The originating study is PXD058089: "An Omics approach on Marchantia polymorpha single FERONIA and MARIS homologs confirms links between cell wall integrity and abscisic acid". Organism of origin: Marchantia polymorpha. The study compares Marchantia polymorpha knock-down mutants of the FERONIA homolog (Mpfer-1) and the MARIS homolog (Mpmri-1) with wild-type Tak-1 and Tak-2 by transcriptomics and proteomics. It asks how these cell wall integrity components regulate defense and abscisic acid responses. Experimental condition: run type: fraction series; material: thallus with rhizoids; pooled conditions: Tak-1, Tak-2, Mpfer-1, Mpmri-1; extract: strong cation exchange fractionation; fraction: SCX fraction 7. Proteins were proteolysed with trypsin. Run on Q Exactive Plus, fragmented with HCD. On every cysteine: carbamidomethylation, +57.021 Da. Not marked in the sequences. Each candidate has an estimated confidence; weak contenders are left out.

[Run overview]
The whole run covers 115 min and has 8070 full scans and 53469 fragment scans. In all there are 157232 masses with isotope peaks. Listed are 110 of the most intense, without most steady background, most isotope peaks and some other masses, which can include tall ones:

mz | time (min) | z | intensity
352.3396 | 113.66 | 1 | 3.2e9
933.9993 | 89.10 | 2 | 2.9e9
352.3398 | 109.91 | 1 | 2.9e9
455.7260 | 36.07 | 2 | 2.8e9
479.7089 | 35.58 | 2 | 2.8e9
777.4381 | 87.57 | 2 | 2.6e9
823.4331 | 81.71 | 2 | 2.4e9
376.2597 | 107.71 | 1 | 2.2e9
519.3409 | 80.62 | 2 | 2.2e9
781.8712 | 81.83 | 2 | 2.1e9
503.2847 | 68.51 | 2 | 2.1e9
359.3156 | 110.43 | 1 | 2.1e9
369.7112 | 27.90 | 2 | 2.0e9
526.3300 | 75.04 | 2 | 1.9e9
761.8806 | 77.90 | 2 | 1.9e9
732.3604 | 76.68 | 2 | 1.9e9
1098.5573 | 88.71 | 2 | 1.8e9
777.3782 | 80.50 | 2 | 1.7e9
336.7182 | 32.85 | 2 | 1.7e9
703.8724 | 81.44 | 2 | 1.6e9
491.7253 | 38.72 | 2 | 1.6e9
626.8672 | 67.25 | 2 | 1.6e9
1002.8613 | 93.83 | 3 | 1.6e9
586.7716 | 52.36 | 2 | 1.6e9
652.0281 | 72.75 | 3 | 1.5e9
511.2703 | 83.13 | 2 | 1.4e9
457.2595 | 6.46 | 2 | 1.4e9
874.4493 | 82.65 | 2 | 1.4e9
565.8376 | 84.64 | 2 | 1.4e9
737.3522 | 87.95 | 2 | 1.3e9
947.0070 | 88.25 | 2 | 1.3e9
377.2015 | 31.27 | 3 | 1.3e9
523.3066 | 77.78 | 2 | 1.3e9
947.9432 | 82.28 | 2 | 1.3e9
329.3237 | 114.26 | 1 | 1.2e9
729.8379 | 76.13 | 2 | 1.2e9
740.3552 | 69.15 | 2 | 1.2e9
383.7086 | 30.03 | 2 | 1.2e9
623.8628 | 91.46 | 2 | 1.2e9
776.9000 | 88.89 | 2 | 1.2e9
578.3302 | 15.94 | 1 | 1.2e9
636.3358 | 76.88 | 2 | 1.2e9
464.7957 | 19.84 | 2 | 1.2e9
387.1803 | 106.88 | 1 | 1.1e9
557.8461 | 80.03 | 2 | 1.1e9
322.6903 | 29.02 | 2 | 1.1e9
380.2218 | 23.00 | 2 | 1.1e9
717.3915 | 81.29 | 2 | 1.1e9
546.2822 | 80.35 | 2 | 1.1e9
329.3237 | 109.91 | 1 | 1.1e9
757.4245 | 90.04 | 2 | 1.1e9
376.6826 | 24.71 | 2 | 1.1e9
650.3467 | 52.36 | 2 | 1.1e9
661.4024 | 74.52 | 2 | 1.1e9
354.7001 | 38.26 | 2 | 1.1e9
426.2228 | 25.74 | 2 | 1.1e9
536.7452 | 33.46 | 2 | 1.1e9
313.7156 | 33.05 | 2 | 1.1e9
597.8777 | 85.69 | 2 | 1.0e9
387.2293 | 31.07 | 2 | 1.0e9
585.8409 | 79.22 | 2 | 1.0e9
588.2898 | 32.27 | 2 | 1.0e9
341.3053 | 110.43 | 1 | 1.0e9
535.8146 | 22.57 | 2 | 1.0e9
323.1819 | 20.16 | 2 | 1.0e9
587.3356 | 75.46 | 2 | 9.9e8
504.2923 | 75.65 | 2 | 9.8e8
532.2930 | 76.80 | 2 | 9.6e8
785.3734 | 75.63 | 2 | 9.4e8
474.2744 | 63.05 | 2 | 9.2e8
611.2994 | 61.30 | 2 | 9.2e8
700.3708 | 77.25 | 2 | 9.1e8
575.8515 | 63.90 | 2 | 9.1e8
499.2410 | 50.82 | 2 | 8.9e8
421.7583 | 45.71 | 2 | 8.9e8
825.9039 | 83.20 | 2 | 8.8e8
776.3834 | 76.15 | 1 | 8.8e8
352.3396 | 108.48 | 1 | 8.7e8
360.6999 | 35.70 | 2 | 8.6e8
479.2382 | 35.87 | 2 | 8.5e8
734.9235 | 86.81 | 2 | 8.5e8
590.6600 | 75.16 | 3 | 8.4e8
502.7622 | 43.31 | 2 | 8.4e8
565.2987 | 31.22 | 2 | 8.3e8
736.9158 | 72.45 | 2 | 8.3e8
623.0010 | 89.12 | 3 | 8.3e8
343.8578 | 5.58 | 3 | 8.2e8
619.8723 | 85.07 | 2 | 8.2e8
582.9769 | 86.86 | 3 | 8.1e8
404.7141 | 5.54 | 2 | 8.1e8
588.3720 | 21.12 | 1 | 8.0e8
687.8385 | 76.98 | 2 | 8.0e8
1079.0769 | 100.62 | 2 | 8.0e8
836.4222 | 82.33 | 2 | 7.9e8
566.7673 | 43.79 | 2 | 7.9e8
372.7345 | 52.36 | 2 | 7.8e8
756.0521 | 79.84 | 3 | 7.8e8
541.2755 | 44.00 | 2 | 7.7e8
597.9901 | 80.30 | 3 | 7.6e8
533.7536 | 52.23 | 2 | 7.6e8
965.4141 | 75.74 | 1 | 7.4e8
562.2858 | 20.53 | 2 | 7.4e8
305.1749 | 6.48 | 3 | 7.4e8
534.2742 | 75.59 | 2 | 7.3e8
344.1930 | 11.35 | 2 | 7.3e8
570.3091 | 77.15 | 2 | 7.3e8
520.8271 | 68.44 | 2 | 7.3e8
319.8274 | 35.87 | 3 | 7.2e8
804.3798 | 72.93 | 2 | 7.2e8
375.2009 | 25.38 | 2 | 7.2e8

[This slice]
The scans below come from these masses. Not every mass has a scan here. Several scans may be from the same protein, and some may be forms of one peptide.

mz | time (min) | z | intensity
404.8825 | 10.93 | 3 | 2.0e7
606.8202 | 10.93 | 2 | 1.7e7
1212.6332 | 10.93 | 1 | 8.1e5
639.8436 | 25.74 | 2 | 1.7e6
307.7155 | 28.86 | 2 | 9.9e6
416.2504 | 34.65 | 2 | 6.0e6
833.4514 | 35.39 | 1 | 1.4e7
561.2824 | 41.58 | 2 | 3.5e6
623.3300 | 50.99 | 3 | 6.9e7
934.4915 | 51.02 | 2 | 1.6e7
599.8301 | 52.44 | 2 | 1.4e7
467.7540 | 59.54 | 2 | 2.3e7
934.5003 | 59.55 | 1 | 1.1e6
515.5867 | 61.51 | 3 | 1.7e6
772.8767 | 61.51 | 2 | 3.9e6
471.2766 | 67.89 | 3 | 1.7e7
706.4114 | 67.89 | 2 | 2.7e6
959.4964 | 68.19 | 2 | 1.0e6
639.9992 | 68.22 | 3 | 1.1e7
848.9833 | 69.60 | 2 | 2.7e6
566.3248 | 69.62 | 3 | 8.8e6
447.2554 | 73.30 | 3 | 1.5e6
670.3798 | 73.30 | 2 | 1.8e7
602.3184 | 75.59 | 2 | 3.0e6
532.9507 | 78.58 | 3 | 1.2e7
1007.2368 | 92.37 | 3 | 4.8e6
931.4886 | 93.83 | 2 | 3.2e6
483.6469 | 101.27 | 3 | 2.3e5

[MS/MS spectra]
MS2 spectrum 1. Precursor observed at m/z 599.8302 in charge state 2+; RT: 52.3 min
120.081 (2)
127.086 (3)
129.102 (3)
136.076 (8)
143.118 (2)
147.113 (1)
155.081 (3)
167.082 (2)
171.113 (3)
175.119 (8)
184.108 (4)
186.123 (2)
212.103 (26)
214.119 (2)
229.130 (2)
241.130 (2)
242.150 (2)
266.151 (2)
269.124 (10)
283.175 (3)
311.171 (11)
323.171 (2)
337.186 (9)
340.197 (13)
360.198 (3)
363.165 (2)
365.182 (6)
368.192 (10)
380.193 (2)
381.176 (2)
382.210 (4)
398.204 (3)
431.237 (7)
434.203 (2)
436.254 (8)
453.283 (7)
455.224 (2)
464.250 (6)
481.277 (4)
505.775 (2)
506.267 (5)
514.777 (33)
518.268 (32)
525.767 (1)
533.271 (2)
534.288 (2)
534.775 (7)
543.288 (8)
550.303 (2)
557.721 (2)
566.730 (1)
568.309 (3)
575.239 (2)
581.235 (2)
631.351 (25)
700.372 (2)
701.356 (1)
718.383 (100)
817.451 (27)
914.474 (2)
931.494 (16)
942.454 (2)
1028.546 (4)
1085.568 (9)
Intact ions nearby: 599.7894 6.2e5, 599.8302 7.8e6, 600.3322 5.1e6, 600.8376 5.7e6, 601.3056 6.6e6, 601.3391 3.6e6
Peak identities:
  175.12 y1 +R
  360.20 y3 +NA
  431.24 y4 +A
  518.27 y5 +S
  631.35 y6 +I
  718.38 y7 +S
  817.45 y8 +V
  931.49 y9 +N
  1028.55 y10 +P
  514.78 y10 2+
  1085.57 y11 +G
  543.29 y11 2+
  171.11 b2 +IG
  382.21 b4 +PN
  481.28 b5 +V
  568.31 b6 +S
  229.13 y2-NH3
  700.37 y7-H2O
  701.36 y7-NH3
  914.47 y9-NH3
  505.78 y10-H2O 2+
  506.27 y10-NH3 2+
  534.29 y11-H2O 2+
  534.78 y11-NH3 2+
  365.18 b4-NH3
  464.25 b5-NH3
  550.30 b6-H2O
  143.12 a2
  453.28 a5
  127.09 int GP-CO
  155.08 int GP
  184.11 int PN-CO
  186.12 int NV-CO
  212.10 int PN
  214.12 int NV
  269.12 int GPN
  311.17 int PNV
  368.19 int GPNV
  398.20 int PNVS
Leading candidate: IGPNVSISANAR
Confidence in the match: firm
Source protein: Nucleotidyl transferase domain-containing protein (Mp_6g00070, A0AAF6BLX8)

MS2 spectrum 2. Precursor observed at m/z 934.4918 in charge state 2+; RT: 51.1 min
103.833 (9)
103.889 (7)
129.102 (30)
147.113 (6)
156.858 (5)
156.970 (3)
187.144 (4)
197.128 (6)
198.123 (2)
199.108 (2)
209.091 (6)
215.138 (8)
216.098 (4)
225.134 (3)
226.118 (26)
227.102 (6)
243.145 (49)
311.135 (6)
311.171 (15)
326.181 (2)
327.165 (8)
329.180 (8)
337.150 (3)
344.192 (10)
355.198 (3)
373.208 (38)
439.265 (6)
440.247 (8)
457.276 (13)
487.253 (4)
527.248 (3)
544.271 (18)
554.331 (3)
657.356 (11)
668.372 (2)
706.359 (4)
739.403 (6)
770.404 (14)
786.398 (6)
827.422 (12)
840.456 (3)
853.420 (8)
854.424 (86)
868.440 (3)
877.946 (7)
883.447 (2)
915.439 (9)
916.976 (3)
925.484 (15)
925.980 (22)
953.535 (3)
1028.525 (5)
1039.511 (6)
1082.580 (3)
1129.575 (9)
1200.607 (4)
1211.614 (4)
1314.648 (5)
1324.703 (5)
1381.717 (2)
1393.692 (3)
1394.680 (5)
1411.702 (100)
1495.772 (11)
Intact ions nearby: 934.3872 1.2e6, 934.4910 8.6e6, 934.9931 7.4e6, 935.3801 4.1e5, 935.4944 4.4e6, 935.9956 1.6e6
Peak identities:
  147.11 y1 +K
  373.21 y3 +PE
  487.25 y4 +N
  544.27 y5 +G
  657.36 y6 +I
  786.40 y7 +E
  915.44 y8 +E
  1028.53 y9 +I
  1129.58 y10 +T
  1200.61 y11 +A
  1314.65 y12 +N
  1411.70 y13 +P
  706.36 y13 2+
  770.40 y14 2+ +K
  827.42 y15 2+ +N
  877.95 y16 2+ +T
  215.14 b2 +LT
  329.18 b3 +N
  457.28 b4 +K
  554.33 b5 +P
  668.37 b6 +N
  739.40 b7 +A
  840.46 b8 +T
  953.54 b9 +I
  1082.58 b10 +E
  1211.61 b11 +E
  1324.70 b12 +I
  1381.72 b13 +G
  1495.77 b14 +N
  129.10 y1-H2O
  355.20 y3-H2O
  527.25 y5-NH3
  1393.69 y13-H2O
  1394.68 y13-NH3
  197.13 b2-H2O
  311.17 b3-H2O
  439.27 b4-H2O
  440.25 b4-NH3
  187.14 a2
  925.48 prec-H2O 2+
  925.98 prec-NH3 2+
  199.11 int PE-CO
  209.09 int PE-H2O
  216.10 int TN
  227.10 int PE
  243.15 int NK
  326.18 int TNK-H2O
  344.19 int TNK
Leading candidate: LTNKPNATIEEIGNPEK
Confidence in the match: firm
Source protein: PsbP C-terminal domain-containing protein (MARPO_0008s0145, A0A2R6XMQ8)

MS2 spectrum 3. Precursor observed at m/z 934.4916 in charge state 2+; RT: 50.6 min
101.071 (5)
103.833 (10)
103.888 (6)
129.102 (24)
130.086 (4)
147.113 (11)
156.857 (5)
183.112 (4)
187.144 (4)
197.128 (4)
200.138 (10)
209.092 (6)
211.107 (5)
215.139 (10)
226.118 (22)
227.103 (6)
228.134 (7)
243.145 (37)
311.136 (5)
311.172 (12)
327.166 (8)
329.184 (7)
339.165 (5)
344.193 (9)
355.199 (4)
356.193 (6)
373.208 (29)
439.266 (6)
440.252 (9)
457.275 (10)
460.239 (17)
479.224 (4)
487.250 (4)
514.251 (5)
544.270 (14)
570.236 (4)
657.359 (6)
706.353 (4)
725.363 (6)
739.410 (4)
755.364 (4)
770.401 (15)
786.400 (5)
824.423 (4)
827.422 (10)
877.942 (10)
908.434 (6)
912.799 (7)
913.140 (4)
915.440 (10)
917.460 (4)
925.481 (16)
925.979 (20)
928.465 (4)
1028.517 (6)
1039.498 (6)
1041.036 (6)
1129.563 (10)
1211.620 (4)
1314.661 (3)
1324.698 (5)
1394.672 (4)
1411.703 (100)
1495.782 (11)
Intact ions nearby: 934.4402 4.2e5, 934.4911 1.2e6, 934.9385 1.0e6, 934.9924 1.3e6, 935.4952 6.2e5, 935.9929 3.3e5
Same precursor as scan 2. Shared peaks include that scan's y9, y10, y12, y13, y13 2+, y14 2+, y15 2+ and y16 2+.
Peak identities:
  147.11 y1 +K
  373.21 y3 +PE
  487.25 y4 +N
  544.27 y5 +G
  657.36 y6 +I
  786.40 y7 +E
  915.44 y8 +E
  1028.52 y9 +I
  1129.56 y10 +T
  1314.66 y12 +NA
  1411.70 y13 +P
  706.35 y13 2+
  770.40 y14 2+ +K
  827.42 y15 2+ +N
  877.94 y16 2+ +T
  215.14 b2 +LT
  329.18 b3 +N
  457.28 b4 +K
  739.41 b7 +PNA
  1211.62 b11
  1324.70 b12 +I
  1495.78 b14 +GN
  129.10 y1-H2O
  130.09 y1-NH3
  355.20 y3-H2O
  1394.67 y13-NH3
  197.13 b2-H2O
  311.17 b3-H2O
  439.27 b4-H2O
  440.25 b4-NH3
  187.14 a2
  925.48 prec-H2O 2+
  925.98 prec-NH3 2+
  209.09 int PE-H2O
  227.10 int PE
  243.15 int NK
  344.19 int TNK
Leading candidate: LTNKPNATIEEIGNPEK
Confidence in the match: firm
Source protein: PsbP C-terminal domain-containing protein (MARPO_0008s0145, A0A2R6XMQ8)

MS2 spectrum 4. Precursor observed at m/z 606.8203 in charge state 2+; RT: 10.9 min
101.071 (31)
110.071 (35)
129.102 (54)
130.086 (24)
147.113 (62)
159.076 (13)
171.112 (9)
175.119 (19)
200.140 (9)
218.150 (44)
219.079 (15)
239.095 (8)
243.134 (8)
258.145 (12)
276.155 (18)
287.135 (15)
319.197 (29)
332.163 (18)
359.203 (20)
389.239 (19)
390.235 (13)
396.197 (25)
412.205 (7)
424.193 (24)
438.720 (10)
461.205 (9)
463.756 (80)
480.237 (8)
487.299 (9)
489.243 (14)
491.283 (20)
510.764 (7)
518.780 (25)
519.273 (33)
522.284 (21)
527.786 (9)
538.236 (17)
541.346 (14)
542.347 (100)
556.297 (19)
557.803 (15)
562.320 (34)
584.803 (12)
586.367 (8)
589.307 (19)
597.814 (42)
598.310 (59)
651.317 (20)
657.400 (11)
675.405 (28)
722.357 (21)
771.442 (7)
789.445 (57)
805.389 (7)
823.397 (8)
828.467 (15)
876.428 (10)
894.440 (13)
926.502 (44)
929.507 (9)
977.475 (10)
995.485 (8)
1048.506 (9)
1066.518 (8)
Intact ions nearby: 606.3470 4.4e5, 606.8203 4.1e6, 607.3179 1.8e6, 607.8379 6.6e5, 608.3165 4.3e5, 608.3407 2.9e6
Peak identities:
  147.11 y1 +K
  218.15 y2 +A
  319.20 y3 +T
  390.24 y4 +A
  491.28 y5 +T
  562.32 y6 +A
  675.41 y7 +L
  789.45 y8 +N
  926.50 y9 +H
  463.76 y9 2+
  527.79 y10 2+ +Q
  556.30 y11 2+ +G
  159.08 b2 +TG
  287.14 b3 +Q
  424.19 b4 +H
  538.24 b5 +N
  651.32 b6 +L
  722.36 b7 +A
  823.40 b8 +T
  412.21 b8 2+
  894.44 b9 +A
  995.49 b10 +T
  1066.52 b11 +A
  129.10 y1-H2O
  130.09 y1-NH3
  200.14 y2-H2O
  771.44 y8-H2O
  518.78 y10-H2O 2+
  519.27 y10-NH3 2+
  805.39 b8-H2O
  876.43 b9-H2O
  438.72 b9-H2O 2+
  977.48 b10-H2O
  489.24 b10-H2O 2+
  1048.51 b11-H2O
  396.20 a4
  597.81 prec-H2O 2+
  598.31 prec-NH3 2+
  101.07 Imm-Q
  110.07 Imm-H
Leading candidate: TGQHNLATATAK
Confidence in the match: firm
Source protein: PsbP C-terminal domain-containing protein (MARPO_0008s0145, A0A2R6XMQ8)

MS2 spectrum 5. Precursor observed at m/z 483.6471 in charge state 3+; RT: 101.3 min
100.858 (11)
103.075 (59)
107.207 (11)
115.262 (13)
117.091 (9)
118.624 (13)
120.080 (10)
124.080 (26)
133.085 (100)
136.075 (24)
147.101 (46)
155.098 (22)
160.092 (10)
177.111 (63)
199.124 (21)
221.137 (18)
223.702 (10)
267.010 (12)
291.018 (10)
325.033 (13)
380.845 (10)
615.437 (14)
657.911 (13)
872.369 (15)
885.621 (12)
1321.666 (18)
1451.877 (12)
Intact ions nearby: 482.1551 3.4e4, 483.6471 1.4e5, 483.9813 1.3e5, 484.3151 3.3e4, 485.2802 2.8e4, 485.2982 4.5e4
Peak identities: none
Leading candidate: unknown

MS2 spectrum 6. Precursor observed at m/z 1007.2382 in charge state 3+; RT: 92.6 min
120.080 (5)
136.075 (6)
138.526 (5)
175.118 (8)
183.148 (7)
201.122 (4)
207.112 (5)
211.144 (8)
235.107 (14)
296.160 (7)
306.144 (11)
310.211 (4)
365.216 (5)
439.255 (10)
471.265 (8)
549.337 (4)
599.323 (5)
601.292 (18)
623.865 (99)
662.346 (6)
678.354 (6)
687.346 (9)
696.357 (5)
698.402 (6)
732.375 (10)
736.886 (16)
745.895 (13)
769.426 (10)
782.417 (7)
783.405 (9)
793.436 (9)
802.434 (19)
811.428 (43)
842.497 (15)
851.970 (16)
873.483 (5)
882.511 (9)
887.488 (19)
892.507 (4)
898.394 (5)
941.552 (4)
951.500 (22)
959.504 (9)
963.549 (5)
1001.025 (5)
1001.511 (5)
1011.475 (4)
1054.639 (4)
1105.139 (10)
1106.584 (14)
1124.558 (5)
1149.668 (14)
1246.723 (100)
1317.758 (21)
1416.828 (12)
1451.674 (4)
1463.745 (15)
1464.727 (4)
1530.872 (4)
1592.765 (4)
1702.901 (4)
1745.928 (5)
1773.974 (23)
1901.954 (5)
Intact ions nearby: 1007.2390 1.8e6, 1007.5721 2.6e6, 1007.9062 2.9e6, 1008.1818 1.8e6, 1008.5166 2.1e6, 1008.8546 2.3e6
Peak identities:
  175.12 y1 +R
  471.27 y5
  599.32 y6 +Q
  769.43 y8 +AV
  882.51 y9 +L
  1149.67 y12 +PAV
  1246.72 y13 +P
  623.87 y13 2+
  1317.76 y14 +A
  1416.83 y15 +V
  1105.14 y23 2+
  601.29 b5
  811.43 b7 +PL
  1106.58 b10 +PPT
  696.36 b13 2+ +PTS
  745.90 b14 2+ +V
  802.43 b15 2+ +L
  851.97 b16 2+ +V
  1773.97 b17 +A
  887.49 b17 2+
  736.89 b14-H2O 2+
  793.44 b15-H2O 2+
  183.15 int IP-CO
  201.12 int SI
  211.14 int IP
  296.16 int PPT
  365.22 int VAPP
  549.34 int PPAVLA
Leading candidate: RDESIPLPPTPTSVLVAPPAVLAVQPAGAR
Confidence in the match: firm
Source protein: Uncharacterized protein (AXG93_2145s1290, A0A176VYH4)

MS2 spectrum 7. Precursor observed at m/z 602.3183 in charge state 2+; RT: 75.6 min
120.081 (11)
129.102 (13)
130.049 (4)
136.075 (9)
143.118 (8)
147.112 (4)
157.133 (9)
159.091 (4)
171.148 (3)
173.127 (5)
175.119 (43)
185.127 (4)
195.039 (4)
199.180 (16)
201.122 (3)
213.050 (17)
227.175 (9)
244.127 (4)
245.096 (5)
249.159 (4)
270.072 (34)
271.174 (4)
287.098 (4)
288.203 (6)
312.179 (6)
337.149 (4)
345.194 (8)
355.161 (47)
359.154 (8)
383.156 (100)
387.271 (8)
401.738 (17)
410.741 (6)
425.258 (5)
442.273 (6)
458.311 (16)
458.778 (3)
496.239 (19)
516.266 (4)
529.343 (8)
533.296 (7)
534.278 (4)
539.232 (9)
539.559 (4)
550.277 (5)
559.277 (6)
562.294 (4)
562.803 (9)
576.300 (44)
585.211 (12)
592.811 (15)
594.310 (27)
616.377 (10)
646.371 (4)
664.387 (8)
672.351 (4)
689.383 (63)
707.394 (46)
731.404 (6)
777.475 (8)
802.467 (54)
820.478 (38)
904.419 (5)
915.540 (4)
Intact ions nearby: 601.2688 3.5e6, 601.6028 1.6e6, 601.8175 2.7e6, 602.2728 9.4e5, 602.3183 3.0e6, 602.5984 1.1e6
Peak identities: none
Leading candidate: no peptide assigned

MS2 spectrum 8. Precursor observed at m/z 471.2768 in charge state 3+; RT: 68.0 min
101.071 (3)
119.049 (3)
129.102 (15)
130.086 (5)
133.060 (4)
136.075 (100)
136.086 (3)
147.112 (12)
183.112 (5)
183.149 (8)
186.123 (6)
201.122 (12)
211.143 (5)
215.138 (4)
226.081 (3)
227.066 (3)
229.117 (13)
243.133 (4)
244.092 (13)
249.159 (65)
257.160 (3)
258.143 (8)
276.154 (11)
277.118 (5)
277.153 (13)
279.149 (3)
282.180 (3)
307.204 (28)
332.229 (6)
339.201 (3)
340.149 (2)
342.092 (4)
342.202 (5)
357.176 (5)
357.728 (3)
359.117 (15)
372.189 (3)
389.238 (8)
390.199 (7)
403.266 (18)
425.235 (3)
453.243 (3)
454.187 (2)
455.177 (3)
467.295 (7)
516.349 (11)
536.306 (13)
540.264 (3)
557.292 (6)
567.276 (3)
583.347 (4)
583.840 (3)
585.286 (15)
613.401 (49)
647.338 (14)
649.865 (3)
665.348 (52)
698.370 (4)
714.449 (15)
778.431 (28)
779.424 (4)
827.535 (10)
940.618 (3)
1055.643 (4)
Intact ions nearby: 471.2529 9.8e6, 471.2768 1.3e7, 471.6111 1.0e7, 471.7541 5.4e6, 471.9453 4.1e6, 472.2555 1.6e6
Peak identities:
  147.11 y1 +K
  332.23 y3 +GK
  403.27 y4 +A
  516.35 y5 +L
  613.40 y6 +P
  307.20 y6 2+
  714.45 y7 +T
  357.73 y7 2+
  827.54 y8 +L
  940.62 y9 +I
  1055.64 y10 +D
  649.87 y12 2+ +DQ
  229.12 b2 +LD
  357.18 b3 +Q
  585.29 b5 +DI
  698.37 b6 +L
  129.10 y1-H2O
  130.09 y1-NH3
  583.35 y11-H2O 2+
  583.84 y11-NH3 2+
  340.15 b3-NH3
  455.18 b4-NH3
  567.28 b5-H2O
  201.12 a2
  557.29 a5
  257.16 int AGK
  282.18 int PLA
  339.20 int PLAG
  342.20 int DIL
  359.12 int DQD
  467.30 int PLAGK
  101.07 Imm-Q
Leading candidate: LDQDILTPLAGKK
Confidence in the match: firm
Source protein: Nucleotidyl transferase domain-containing protein (Mp_6g00070, A0AAF6BLX8)
Looks chimeric with: YLEFIEK (2+, m/z 471.25): y2 276.15, b2 277.15, y3 389.24, y4 536.31, y5 665.35, y6 778.43

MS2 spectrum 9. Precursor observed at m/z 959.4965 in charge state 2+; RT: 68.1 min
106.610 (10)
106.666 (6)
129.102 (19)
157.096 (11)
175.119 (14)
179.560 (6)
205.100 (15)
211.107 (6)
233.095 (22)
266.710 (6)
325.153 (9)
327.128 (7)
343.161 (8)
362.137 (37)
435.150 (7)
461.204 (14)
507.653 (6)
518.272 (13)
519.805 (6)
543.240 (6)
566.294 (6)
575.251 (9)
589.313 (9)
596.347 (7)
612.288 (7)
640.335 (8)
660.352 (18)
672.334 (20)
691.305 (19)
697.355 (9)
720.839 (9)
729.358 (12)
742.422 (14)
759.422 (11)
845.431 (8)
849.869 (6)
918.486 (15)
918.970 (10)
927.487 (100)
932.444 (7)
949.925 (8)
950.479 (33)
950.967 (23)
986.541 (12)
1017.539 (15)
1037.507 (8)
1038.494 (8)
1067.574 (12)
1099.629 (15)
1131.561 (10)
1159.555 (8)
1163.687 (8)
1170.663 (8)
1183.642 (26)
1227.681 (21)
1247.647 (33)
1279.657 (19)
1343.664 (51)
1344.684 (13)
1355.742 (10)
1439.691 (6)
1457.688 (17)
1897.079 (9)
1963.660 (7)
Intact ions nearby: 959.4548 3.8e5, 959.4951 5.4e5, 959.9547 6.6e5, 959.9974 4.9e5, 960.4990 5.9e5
Peak identities:
  175.12 y1 +R
  518.27 y4 +PM[+15.9949]V
  589.31 y5 +A
  660.35 y6 +A
  759.42 y7 +V
  986.54 y9 +QV
  1099.63 y10 +L
  1170.66 y11 +A
  1227.68 y12 +G
  1355.74 y13 +Q
  742.42 y14 2+ +K
  205.10 b2 +FG
  435.15 b4 +DD
  691.31 b6 +KQ
  932.44 b9 +GAL
  1159.56 b11 +QV
  596.35 y6-CH4SO
  1163.69 y12-CH4SO
  950.48 prec-H2O 2+
  950.97 prec-NH3 2+
Leading candidate: FGDDKQGALQVVAAPM[+15.9949]VR
Confidence in the match: firm
Source protein: PsbP C-terminal domain-containing protein (MARPO_0008s0145, A0A2R6XMQ8)

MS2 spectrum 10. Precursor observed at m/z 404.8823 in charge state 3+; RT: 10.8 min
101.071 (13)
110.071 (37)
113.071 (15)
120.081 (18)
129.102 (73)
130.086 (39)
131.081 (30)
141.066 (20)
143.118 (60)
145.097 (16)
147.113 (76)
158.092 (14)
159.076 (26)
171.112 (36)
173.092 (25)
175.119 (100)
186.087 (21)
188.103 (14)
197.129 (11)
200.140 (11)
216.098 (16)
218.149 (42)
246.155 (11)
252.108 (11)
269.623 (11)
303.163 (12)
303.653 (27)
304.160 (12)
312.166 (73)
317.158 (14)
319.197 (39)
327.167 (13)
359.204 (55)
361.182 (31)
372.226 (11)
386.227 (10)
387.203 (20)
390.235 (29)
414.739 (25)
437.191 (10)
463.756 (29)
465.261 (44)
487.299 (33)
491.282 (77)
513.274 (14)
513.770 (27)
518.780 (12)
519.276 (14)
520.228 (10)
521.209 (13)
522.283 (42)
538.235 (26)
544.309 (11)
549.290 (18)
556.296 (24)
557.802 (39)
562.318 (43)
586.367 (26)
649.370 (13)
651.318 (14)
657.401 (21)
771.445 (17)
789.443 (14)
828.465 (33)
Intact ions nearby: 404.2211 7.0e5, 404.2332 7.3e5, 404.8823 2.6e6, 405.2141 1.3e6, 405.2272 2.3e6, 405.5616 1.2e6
Same neutral mass as scan 4, at another charge and at about the same time. Shared peaks include scan 4's y2, y3, y4, y5, y6, y8, y9 2+ and y11 2+.
Peak identities:
  147.11 y1 +K
  218.15 y2 +A
  319.20 y3 +T
  390.24 y4 +A
  491.28 y5 +T
  562.32 y6 +A
  789.44 y8 +NL
  463.76 y9 2+ +H
  556.30 y11 2+ +GQ
  159.08 b2 +TG
  538.24 b5 +QHN
  269.62 b5 2+
  651.32 b6 +L
  129.10 y1-H2O
  130.09 y1-NH3
  200.14 y2-H2O
  372.23 y4-H2O
  544.31 y6-H2O
  518.78 y10-H2O 2+
  519.28 y10-NH3 2+
  141.07 b2-H2O
  520.23 b5-H2O
  521.21 b5-NH3
  317.16 b6-H2O 2+
  131.08 a2
  145.10 int AT-CO
  158.09 int GQ-CO
  173.09 int AT
  186.09 int GQ
  252.11 int HN
  437.19 int GQHN
  101.07 Imm-Q
  110.07 Imm-H
Leading candidate: TGQHNLATATAK
Confidence in the match: firm
Source protein: PsbP C-terminal domain-containing protein (MARPO_0008s0145, A0A2R6XMQ8)
Looks chimeric with: VANTGNAVKPSR (3+, m/z 405.23): b2 171.11, y1 175.12, y3 359.20, y4 487.30, y5 586.37, y6 657.40, y7 771.45, y8 828.47

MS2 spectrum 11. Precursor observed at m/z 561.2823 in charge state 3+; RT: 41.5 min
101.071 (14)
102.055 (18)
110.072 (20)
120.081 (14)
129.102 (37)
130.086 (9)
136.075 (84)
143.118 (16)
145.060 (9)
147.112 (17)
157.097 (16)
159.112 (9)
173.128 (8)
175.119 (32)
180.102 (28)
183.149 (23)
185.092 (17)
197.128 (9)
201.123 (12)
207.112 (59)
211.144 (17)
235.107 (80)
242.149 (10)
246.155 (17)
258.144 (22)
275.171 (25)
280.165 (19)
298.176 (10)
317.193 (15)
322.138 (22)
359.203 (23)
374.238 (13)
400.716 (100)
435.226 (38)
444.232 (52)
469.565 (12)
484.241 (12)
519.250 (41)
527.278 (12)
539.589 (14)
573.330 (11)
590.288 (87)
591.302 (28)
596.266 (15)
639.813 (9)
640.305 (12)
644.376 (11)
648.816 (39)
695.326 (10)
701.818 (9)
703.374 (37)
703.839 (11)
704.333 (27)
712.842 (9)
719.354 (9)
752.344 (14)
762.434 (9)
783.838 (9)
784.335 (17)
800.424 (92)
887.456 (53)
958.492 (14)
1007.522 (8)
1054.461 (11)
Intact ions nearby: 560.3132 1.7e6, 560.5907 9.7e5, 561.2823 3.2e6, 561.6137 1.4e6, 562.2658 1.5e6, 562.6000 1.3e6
Peak identities:
  175.12 y1 +R
  359.20 y3 +PS
  573.33 y5 +TL
  644.38 y6 +A
  527.28 y10 2+
  591.30 y12 2+ +GA
  145.06 b2 +SG
  258.14 b3 +L
  519.25 b11 2+
  639.81 y13-NH3 2+
  703.84 y14-NH3 2+
  101.07 Imm-Q
  110.07 Imm-H
Leading candidate: SGLQNGATNGHATLPSR at M+1
Confidence in the match: speculative
Could also be: GSVTSSLAPSREESFK - speculative
Source protein: beta-ketoacyl-[acyl-carrier-protein] synthase III (MARPO_0040s0081, A0A2R6X2S2), if the peptide is right

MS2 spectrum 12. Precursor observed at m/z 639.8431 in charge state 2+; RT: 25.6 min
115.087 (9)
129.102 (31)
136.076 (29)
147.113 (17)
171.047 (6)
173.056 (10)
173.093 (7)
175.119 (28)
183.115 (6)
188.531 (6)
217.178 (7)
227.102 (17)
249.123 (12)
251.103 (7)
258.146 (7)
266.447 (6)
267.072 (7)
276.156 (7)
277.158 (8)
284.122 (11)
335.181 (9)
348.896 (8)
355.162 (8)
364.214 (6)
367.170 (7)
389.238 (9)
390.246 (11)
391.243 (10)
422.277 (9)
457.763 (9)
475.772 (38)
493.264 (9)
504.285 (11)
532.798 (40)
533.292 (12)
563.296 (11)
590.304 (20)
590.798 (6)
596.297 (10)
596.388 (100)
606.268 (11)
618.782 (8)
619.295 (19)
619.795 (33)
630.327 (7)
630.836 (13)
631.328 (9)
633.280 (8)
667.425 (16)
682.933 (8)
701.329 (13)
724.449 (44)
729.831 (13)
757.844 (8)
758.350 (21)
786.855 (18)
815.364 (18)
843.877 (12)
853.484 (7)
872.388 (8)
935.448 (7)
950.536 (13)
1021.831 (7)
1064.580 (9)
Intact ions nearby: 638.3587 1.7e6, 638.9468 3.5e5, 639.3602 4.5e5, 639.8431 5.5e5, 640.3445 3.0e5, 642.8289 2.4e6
Peak identities:
  175.12 y1 +R
  596.39 y5
  667.43 y6 +A
  724.45 y7 +G
  853.48 y8 +E
  950.54 y9 +P
  475.77 y9 2+
  504.29 y10 2+ +G
  1064.58 y11 +G
  532.80 y11 2+
  590.30 y12 2+ +D
  630.84 prec-H2O 2+
  631.33 prec-NH3 2+
  284.12 int GPE
  355.16 int PEGA
  422.28 int PPVK
Leading candidate: VDGGPEGAPPVKR
Confidence in the match: firm
Source protein: Uncharacterized protein (AXG93_2145s1290, A0A176VYH4)

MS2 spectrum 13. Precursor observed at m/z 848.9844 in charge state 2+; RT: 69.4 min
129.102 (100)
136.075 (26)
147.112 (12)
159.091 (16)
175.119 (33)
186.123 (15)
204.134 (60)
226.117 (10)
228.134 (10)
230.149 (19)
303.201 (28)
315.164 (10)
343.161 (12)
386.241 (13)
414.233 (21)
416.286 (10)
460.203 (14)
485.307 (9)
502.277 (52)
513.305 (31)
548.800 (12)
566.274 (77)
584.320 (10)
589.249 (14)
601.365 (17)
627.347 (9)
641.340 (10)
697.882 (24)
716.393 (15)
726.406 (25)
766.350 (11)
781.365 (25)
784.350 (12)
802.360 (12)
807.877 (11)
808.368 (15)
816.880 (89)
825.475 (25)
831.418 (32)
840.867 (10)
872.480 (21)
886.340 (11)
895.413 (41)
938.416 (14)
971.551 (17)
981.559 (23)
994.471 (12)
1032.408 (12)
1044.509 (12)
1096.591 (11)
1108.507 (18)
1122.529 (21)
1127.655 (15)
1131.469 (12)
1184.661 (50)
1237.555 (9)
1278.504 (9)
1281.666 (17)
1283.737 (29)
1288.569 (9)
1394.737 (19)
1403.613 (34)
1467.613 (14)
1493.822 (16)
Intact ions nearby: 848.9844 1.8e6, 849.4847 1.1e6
Peak identities:
  147.11 y1 +K
  204.13 y2 +G
  303.20 y3 +V
  416.29 y4 +L
  601.37 y6 +AN
  716.39 y7 +D
  872.48 y9 +GV
  971.55 y10 +V
  1127.66 y12 +GV
  1184.66 y13 +G
  1283.74 y14 +V
  186.12 b2 +KG
  315.16 b3 +E
  414.23 b4 +V
  513.31 b5 +V
  627.35 b7 +GG
  726.41 b8 +V
  825.48 b9 +V
  981.56 b11 +GV
  1096.59 b12 +D
  548.80 b12 2+
  584.32 b13 2+ +A
  1281.67 b14 +N
  641.34 b14 2+
  1394.74 b15 +L
  697.88 b15 2+
  1493.82 b16 +V
  129.10 y1-H2O
  386.24 a4
  485.31 a5
  343.16 int GVDA
Leading candidate: KGEVVGGVVGVDANLVGK
Confidence in the match: firm
Source protein: Uncharacterized protein (AXG93_2145s1290, A0A176VYH4)

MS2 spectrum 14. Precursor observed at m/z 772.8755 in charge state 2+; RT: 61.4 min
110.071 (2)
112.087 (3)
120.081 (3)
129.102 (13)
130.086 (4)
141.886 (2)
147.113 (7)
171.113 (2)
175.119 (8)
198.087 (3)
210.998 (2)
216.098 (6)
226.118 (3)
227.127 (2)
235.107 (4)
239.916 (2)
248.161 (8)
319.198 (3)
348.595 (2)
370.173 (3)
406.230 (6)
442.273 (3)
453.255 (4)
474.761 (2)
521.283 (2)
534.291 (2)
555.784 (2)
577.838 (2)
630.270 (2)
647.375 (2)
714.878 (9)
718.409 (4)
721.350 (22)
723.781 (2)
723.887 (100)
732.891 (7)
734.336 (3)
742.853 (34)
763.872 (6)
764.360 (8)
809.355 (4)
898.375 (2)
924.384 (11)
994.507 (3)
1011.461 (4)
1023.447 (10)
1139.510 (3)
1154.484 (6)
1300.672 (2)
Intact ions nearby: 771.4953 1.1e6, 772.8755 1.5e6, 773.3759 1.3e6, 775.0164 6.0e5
Peak identities:
  147.11 y1 +K
  248.16 y2 +T
  319.20 y3 +A
  406.23 y4 +S
  534.29 y5 +Q
  647.38 y6 +L
  718.41 y7 +A
  994.51 y9 +FE
  898.38 b7
  1011.46 b8 +L
  1139.51 b9 +Q
  129.10 y1-H2O
  130.09 y1-NH3
  453.26 b4-H3PO4
  521.28 b9-H3PO4 2+
  1300.67 b12-H3PO4
  723.89 prec-H3PO4 2+
  763.87 prec-H2O 2+
  764.36 prec-NH3 2+
  198.09 int QS-H2O
  216.10 int QS
  112.09 Imm-R-NH3
  120.08 Imm-F
Leading candidate: RLNS[+79.9663]FEALQSATK
Confidence in the match: good
Source protein: Nucleotidyl transferase domain-containing protein (Mp_6g00070, A0AAF6BLX8)

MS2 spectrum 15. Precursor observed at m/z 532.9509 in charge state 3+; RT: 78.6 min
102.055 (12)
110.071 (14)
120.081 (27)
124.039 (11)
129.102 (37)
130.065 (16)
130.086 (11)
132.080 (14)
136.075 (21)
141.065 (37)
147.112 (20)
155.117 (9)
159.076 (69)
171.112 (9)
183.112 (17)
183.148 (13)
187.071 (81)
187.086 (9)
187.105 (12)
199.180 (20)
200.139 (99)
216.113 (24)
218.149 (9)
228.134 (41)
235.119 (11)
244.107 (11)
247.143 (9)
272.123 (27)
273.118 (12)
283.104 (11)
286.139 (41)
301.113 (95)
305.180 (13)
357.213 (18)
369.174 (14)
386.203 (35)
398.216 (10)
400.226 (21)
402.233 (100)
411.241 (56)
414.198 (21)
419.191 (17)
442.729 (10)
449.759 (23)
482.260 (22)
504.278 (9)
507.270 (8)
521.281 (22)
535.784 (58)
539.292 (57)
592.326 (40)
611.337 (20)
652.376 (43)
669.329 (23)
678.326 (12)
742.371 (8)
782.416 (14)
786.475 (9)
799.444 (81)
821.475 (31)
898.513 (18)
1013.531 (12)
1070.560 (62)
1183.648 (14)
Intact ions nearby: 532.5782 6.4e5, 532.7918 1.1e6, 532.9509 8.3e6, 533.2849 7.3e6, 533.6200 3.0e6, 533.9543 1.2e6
Peak identities:
  147.11 y1 +K
  218.15 y2 +A
  305.18 y3 +S
  402.23 y4 +P
  539.29 y5 +H
  652.38 y6 +I
  799.44 y7 +F
  400.23 y7 2+
  898.51 y8 +V
  449.76 y8 2+
  1013.53 y9 +D
  507.27 y9 2+
  1070.56 y10 +G
  535.78 y10 2+
  1183.65 y11 +I
  592.33 y11 2+
  187.07 b2 +GE
  301.11 b3 +N
  414.20 b4 +I
  129.10 y1-H2O
  130.09 y1-NH3
  200.14 y2-H2O
  521.28 y5-H2O
  782.42 y7-NH3
  283.10 b3-H2O
  159.08 a2
  273.12 a3
  386.20 a4
  171.11 int IG
  228.13 int NI
  235.12 int HP
  247.14 int VF
  272.12 int GDV
  286.14 int IGD
  398.22 int FIH
  419.19 int GDVF
  102.06 Imm-E
  110.07 Imm-H
  120.08 Imm-F
Leading candidate: GENIIGDVFIHPSAK
Confidence in the match: firm
Source protein: Nucleotidyl transferase domain-containing protein (Mp_6g00070, A0AAF6BLX8)

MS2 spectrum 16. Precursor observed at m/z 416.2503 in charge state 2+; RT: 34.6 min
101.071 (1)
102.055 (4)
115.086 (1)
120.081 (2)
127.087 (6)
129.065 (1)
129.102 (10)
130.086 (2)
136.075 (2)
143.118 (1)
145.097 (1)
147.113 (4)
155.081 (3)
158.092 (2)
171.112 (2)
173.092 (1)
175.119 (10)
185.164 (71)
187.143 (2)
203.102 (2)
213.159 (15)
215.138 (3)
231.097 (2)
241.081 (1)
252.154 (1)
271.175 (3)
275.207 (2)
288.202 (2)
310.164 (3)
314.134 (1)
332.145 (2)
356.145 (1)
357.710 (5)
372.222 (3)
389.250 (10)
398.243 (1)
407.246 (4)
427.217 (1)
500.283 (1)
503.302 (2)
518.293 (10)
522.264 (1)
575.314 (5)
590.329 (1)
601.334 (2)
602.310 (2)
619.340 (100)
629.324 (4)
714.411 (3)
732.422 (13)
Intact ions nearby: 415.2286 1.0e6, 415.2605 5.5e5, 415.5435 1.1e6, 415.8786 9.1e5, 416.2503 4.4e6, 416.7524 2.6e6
Peak identities:
  175.12 y1 +R
  288.20 y2 +L
  389.25 y3 +T
  518.29 y4 +E
  619.34 y5 +T
  732.42 y6 +I
  213.16 b2 +VI
  158.09 y1-NH3
  271.18 y2-NH3
  372.22 y3-NH3
  500.28 y4-H2O
  601.33 y5-H2O
  602.31 y5-NH3
  714.41 y6-H2O
  357.71 y6-H2O 2+
  185.16 a2
  407.25 prec-H2O 2+
  187.14 int IT-CO
  203.10 int TE-CO
  215.14 int IT
  231.10 int TE
  314.13 int TET-H2O
  332.15 int TET
  102.06 Imm-E
Leading candidate: VITETLR
Confidence in the match: fair
Could also be: VLTETLR - speculative
Source protein: Protein kinase domain-containing protein (AXG93_2964s1080, A0A176VKJ6)

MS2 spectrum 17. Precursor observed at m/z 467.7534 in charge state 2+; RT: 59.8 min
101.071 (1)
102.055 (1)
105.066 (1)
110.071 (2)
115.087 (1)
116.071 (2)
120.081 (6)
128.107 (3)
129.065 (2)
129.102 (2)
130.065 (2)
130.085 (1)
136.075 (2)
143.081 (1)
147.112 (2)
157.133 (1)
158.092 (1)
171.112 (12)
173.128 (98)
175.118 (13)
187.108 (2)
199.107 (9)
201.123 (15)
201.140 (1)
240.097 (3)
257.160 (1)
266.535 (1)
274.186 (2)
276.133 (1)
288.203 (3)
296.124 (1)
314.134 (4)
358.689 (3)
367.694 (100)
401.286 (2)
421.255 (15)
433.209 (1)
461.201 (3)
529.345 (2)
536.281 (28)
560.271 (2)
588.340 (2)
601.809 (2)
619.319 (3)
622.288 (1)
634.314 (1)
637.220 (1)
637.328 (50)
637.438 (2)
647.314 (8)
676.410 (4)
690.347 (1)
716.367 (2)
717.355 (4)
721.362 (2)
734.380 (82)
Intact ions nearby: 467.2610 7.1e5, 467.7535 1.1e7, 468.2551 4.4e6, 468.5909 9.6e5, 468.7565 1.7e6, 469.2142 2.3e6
Peak identities:
  175.12 y1 +R
  274.19 y2 +V
  421.26 y3 +F
  536.28 y4 +D
  637.33 y5 +T
  734.38 y6 +P
  367.69 y6 2+
  201.12 b2 +SI
  158.09 y1-NH3
  257.16 y2-NH3
  619.32 y5-H2O
  716.37 y6-H2O
  717.36 y6-NH3
  358.69 y6-H2O 2+
  173.13 a2
  171.11 int PT-CO
  199.11 int PT
  296.12 int PTD-H2O
  314.13 int PTD
  461.20 int PTDF
  560.27 int PTDFV
  120.08 Imm-F
Leading candidate: SIPTDFVR
Confidence in the match: firm
Source protein: Nucleotidyl transferase domain-containing protein (Mp_6g00070, A0AAF6BLX8)

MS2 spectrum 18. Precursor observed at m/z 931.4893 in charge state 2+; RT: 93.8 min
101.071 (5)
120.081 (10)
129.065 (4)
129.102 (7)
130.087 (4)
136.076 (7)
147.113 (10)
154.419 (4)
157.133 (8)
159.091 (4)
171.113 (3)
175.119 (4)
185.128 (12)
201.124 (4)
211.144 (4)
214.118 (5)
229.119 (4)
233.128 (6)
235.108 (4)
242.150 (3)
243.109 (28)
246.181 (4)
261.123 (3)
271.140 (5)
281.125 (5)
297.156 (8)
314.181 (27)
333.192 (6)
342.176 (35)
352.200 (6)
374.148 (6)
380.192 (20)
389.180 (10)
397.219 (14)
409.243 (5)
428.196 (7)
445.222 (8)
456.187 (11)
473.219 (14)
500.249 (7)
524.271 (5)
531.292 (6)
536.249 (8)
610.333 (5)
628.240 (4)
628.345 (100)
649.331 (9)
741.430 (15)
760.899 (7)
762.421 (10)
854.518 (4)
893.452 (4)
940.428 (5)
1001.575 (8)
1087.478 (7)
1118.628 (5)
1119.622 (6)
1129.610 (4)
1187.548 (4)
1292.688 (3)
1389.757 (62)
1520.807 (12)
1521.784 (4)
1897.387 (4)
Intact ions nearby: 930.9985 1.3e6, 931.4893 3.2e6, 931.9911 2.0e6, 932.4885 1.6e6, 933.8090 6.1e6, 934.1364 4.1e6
Peak identities:
  147.11 y1 +K
  333.19 y2 +W
  531.29 y4 +PT
  628.35 y5 +P
  741.43 y6 +L
  854.52 y7 +I
  1001.58 y8 +F
  1292.69 y10 +YQ
  1389.76 y11 +P
  1520.81 y12 +M
  760.90 y12 2+
  129.07 b2 +AG
  243.11 b3 +N
  342.18 b4 +V
  473.22 b5 +M
  129.10 y1-H2O
  130.09 y1-NH3
  610.33 y5-H2O
  456.19 b5-NH3
  101.07 a2
  314.18 a4
  445.22 a5
  211.14 int LP
  214.12 int NV
  233.13 int PY-CO
  261.12 int PY
  271.14 int GNV
  389.18 int PYQ
  409.24 int LPPT
  536.25 int PYQF
  649.33 int PYQFI
  762.42 int PYQFIL
  120.08 Imm-F
  136.08 Imm-Y
  159.09 Imm-W
Leading candidate: AGNVMPYQFILPPTWK
Confidence in the match: firm
Source protein: PsbP C-terminal domain-containing protein (MARPO_0008s0145, A0A2R6XMQ8)

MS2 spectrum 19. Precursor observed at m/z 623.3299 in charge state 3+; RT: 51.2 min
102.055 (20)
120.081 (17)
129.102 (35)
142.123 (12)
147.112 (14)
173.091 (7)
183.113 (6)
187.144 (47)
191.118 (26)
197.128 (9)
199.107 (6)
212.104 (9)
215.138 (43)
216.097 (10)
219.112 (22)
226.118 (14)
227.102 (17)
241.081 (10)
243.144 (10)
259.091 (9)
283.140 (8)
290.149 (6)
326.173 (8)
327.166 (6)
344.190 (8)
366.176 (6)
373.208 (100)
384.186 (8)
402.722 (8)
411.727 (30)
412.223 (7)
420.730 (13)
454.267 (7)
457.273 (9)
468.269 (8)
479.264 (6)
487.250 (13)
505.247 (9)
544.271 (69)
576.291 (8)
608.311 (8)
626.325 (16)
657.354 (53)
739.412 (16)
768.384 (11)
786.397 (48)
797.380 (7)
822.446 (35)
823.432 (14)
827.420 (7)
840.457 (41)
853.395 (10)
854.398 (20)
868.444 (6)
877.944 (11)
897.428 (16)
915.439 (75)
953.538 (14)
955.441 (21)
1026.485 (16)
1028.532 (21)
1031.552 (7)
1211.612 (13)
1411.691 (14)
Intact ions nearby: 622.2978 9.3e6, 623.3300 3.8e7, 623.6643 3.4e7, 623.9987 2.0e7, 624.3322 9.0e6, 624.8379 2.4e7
Same neutral mass as scan 3, in a different charge state. Recurring here: scan 3's y5, y6, y7, y8, y9, y13, y15 2+ and y16 2+.
Peak identities:
  147.11 y1 +K
  373.21 y3 +PE
  487.25 y4 +N
  544.27 y5 +G
  657.35 y6 +I
  786.40 y7 +E
  915.44 y8 +E
  1028.53 y9 +I
  1411.69 y13
  827.42 y15 2+ +NK
  877.94 y16 2+ +T
  215.14 b2 +LT
  457.27 b4 +NK
  739.41 b7 +PNA
  840.46 b8 +T
  420.73 b8 2+
  953.54 b9 +I
  1211.61 b11 +EE
  129.10 y1-H2O
  768.38 y7-H2O
  897.43 y8-H2O
  197.13 b2-H2O
  326.17 b6-NH3 2+
  822.45 b8-H2O
  823.43 b8-NH3
  411.73 b8-H2O 2+
  412.22 b8-NH3 2+
  468.27 b9-H2O 2+
  187.14 a2
  173.09 int AT
  199.11 int PE-CO
  212.10 int PN
  216.10 int TN
  227.10 int PE
  241.08 int EE-H2O
  243.14 int NK
  259.09 int EE
  283.14 int PNA
  344.19 int TNK
  384.19 int PNAT
  102.06 Imm-E
Leading candidate: LTNKPNATIEEIGNPEK
Confidence in the match: firm
Source protein: PsbP C-terminal domain-containing protein (MARPO_0008s0145, A0A2R6XMQ8)

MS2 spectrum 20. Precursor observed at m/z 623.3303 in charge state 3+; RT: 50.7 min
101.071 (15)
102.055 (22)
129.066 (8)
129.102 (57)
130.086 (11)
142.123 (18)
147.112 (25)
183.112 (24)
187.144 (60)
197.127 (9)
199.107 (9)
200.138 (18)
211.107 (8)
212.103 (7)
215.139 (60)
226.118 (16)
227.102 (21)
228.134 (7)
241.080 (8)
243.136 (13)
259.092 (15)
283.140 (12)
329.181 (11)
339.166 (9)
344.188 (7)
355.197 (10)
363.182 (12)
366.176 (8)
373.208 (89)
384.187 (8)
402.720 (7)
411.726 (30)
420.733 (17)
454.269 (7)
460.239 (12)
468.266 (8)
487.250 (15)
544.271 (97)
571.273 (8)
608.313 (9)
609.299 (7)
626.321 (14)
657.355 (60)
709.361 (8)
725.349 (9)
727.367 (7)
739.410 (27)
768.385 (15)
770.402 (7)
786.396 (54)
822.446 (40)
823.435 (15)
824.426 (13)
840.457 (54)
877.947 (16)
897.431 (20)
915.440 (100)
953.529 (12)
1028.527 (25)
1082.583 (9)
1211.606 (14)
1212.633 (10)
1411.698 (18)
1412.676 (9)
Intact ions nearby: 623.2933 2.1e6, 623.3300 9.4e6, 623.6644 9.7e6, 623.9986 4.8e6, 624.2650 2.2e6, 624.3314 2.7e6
The same neutral mass as scan 2, in a different charge state and at about the same time. The peaks in common include that scan's y5, y6, y7, y8, y9, y13, y14 2+ and y16 2+.
Peak identities:
  147.11 y1 +K
  373.21 y3 +PE
  487.25 y4 +N
  544.27 y5 +G
  657.36 y6 +I
  786.40 y7 +E
  915.44 y8 +E
  1028.53 y9 +I
  1411.70 y13
  770.40 y14 2+ +K
  877.95 y16 2+ +TN
  215.14 b2 +LT
  329.18 b3 +N
  739.41 b7
  840.46 b8 +T
  420.73 b8 2+
  1082.58 b10 +IE
  129.10 y1-H2O
  130.09 y1-NH3
  355.20 y3-H2O
  768.39 y7-H2O
  897.43 y8-H2O
  197.13 b2-H2O
  822.45 b8-H2O
  823.44 b8-NH3
  411.73 b8-H2O 2+
  468.27 b9-H2O 2+
  187.14 a2
  199.11 int PE-CO
  212.10 int PN
  227.10 int PE
  241.08 int EE-H2O
  243.14 int IE
  259.09 int EE
  283.14 int PNA
  384.19 int PNAT
  102.06 Imm-E
Leading candidate: LTNKPNATIEEIGNPEK
Confidence in the match: firm
Source protein: PsbP C-terminal domain-containing protein (MARPO_0008s0145, A0A2R6XMQ8)

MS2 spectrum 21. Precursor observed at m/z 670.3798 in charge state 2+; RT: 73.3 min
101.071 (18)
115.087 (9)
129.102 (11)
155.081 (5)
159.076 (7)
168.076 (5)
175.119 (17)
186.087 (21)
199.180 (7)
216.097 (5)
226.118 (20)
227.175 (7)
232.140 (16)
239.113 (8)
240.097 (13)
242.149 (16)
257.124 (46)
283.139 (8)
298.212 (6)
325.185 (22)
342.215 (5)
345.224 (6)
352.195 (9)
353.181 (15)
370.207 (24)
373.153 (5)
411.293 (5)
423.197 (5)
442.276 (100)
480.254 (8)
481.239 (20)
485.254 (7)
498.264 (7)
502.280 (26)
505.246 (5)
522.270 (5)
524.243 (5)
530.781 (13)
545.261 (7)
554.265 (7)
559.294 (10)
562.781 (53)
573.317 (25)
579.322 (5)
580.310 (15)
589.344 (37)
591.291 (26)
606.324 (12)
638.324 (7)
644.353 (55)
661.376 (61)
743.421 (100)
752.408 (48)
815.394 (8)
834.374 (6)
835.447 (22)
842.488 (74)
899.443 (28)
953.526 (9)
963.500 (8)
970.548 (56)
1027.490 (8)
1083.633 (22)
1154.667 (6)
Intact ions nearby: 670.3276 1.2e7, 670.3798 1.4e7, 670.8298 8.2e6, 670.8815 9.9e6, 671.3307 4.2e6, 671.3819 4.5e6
Peak identities:
  175.12 y1 +R
  502.28 y4 +PMV
  573.32 y5 +A
  644.35 y6 +A
  743.42 y7 +V
  842.49 y8 +V
  970.55 y9 +Q
  1083.63 y10 +L
  1154.67 y11 +A
  186.09 b2 +QG
  257.12 b3 +A
  370.21 b4 +L
  498.26 b5 +Q
  485.25 y4-NH3
  953.53 y9-NH3
  168.08 b2-H2O
  239.11 b3-H2O
  240.10 b3-NH3
  352.20 b4-H2O
  353.18 b4-NH3
  480.25 b5-H2O
  481.24 b5-NH3
  579.32 b6-H2O
  580.31 b6-NH3
  101.07 a1
  342.22 a4
  661.38 prec-H2O 2+
  242.15 int LQ
Leading candidate: QGALQVVAAPMVR
Confidence in the match: firm
Source protein: PsbP C-terminal domain-containing protein (MARPO_0008s0145, A0A2R6XMQ8)
Looks chimeric with: TGGPQM[+15.9949]YFPLGR (2+, m/z 670.33): b2 159.08, b3 216.10, y2 232.14, y3 345.22, y4 442.28, y5 589.34, y6 752.41, y7 899.44

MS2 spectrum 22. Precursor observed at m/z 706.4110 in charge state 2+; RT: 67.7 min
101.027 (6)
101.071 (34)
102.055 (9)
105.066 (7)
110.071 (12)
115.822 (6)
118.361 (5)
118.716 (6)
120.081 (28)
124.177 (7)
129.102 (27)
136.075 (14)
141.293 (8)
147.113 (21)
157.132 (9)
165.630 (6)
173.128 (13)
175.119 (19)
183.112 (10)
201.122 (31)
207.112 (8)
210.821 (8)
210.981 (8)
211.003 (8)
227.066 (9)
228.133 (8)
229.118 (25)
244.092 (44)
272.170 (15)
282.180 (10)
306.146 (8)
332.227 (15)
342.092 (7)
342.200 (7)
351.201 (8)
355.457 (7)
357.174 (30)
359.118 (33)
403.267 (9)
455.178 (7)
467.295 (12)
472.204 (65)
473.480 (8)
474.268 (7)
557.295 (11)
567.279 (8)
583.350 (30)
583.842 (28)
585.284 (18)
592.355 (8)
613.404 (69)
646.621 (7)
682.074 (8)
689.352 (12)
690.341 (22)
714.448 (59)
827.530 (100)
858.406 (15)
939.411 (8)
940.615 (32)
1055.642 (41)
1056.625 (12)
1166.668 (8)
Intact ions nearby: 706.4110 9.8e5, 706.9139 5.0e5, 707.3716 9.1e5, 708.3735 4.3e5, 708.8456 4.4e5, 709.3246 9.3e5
Same neutral mass as scan 8, at another charge and at about the same time. Shared peaks include scan 8's y1, y3, y4, y6, y7, y8, y9 and y10.
Peak identities:
  147.11 y1 +K
  332.23 y3 +GK
  403.27 y4 +A
  613.40 y6 +PL
  714.45 y7 +T
  827.53 y8 +L
  940.62 y9 +I
  1055.64 y10 +D
  592.36 y11 2+ +Q
  229.12 b2 +LD
  357.17 b3 +Q
  472.20 b4 +D
  585.28 b5 +I
  129.10 y1-H2O
  1166.67 y11-NH3
  583.35 y11-H2O 2+
  583.84 y11-NH3 2+
  455.18 b4-NH3
  567.28 b5-H2O
  201.12 a2
  557.30 a5
  244.09 int DQ
  282.18 int PLA
  342.20 int DIL
  359.12 int DQD
  467.30 int PLAGK
  101.07 Imm-Q
Leading candidate: LDQDILTPLAGKK
Confidence in the match: firm
Source protein: Nucleotidyl transferase domain-containing protein (Mp_6g00070, A0AAF6BLX8)

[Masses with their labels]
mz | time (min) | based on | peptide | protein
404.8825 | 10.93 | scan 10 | TGQHNLATATAK | PsbP C-terminal domain-containing protein (A0A2R6XMQ8)
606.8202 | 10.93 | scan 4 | TGQHNLATATAK | PsbP C-terminal domain-containing protein (A0A2R6XMQ8)
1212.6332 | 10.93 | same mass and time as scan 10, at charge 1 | TGQHNLATATAK | PsbP C-terminal domain-containing protein (A0A2R6XMQ8)
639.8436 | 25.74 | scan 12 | VDGGPEGAPPVKR | Uncharacterized protein (A0A176VYH4)
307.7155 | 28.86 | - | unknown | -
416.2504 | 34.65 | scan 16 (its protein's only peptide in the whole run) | VITETLR (I or L uncertain) | Protein kinase domain-containing protein (A0A176VKJ6) (rests on one peptide)
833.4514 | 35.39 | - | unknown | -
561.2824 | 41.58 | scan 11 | SGLQNGATNGHATLPSR at M+1 (only a guess) | beta-ketoacyl-[acyl-carrier-protein] synthase III (A0A2R6X2S2), if the peptide is right
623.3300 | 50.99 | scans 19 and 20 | LTNKPNATIEEIGNPEK | PsbP C-terminal domain-containing protein (A0A2R6XMQ8)
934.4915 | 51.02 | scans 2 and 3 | LTNKPNATIEEIGNPEK | PsbP C-terminal domain-containing protein (A0A2R6XMQ8)
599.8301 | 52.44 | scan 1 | IGPNVSISANAR | Nucleotidyl transferase domain-containing protein (A0AAF6BLX8)
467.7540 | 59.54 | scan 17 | SIPTDFVR | Nucleotidyl transferase domain-containing protein (A0AAF6BLX8)
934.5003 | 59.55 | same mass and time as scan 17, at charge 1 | SIPTDFVR | Nucleotidyl transferase domain-containing protein (A0AAF6BLX8)
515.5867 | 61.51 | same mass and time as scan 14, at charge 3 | RLNS[+79.9663]FEALQSATK | Nucleotidyl transferase domain-containing protein (A0AAF6BLX8)
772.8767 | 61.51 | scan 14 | RLNS[+79.9663]FEALQSATK | Nucleotidyl transferase domain-containing protein (A0AAF6BLX8)
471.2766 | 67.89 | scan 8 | LDQDILTPLAGKK | Nucleotidyl transferase domain-containing protein (A0AAF6BLX8)
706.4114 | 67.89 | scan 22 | LDQDILTPLAGKK | Nucleotidyl transferase domain-containing protein (A0AAF6BLX8)
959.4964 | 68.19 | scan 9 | FGDDKQGALQVVAAPM[+15.9949]VR | PsbP C-terminal domain-containing protein (A0A2R6XMQ8)
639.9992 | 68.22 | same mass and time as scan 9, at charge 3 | FGDDKQGALQVVAAPM[+15.9949]VR | PsbP C-terminal domain-containing protein (A0A2R6XMQ8)
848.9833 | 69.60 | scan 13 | KGEVVGGVVGVDANLVGK | Uncharacterized protein (A0A176VYH4)
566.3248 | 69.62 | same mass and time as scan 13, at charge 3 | KGEVVGGVVGVDANLVGK | Uncharacterized protein (A0A176VYH4)
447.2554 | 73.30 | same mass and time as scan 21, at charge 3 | QGALQVVAAPMVR | PsbP C-terminal domain-containing protein (A0A2R6XMQ8)
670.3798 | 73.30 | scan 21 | QGALQVVAAPMVR | PsbP C-terminal domain-containing protein (A0A2R6XMQ8)
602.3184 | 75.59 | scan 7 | unknown | -
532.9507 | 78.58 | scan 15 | GENIIGDVFIHPSAK | Nucleotidyl transferase domain-containing protein (A0AAF6BLX8)
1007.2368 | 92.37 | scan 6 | RDESIPLPPTPTSVLVAPPAVLAVQPAGAR | Uncharacterized protein (A0A176VYH4)
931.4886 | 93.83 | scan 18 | AGNVMPYQFILPPTWK | PsbP C-terminal domain-containing protein (A0A2R6XMQ8)
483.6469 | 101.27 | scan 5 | unknown | -

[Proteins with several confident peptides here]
- Scans 1, 8, 14, 15, 17 and 22: 5 peptides of Nucleotidyl transferase domain-containing protein (Mp_6g00070, A0AAF6BLX8). These scans cover residues 216-249, 291-305 and 312-323 of its 412 residues.
- Scans 2, 3, 4, 9, 10, 18, 19, 20 and 21: 5 peptides of PsbP C-terminal domain-containing protein (MARPO_0008s0145, A0A2R6XMQ8). These scans cover residues 118-133, 159-193 and 237-248 of its 280 residues.
- Scans 6, 12 and 13: 3 peptides of Uncharacterized protein (AXG93_2145s1290, A0A176VYH4). These scans cover residues 2-14, 70-87 and 142-171 of its 292 residues.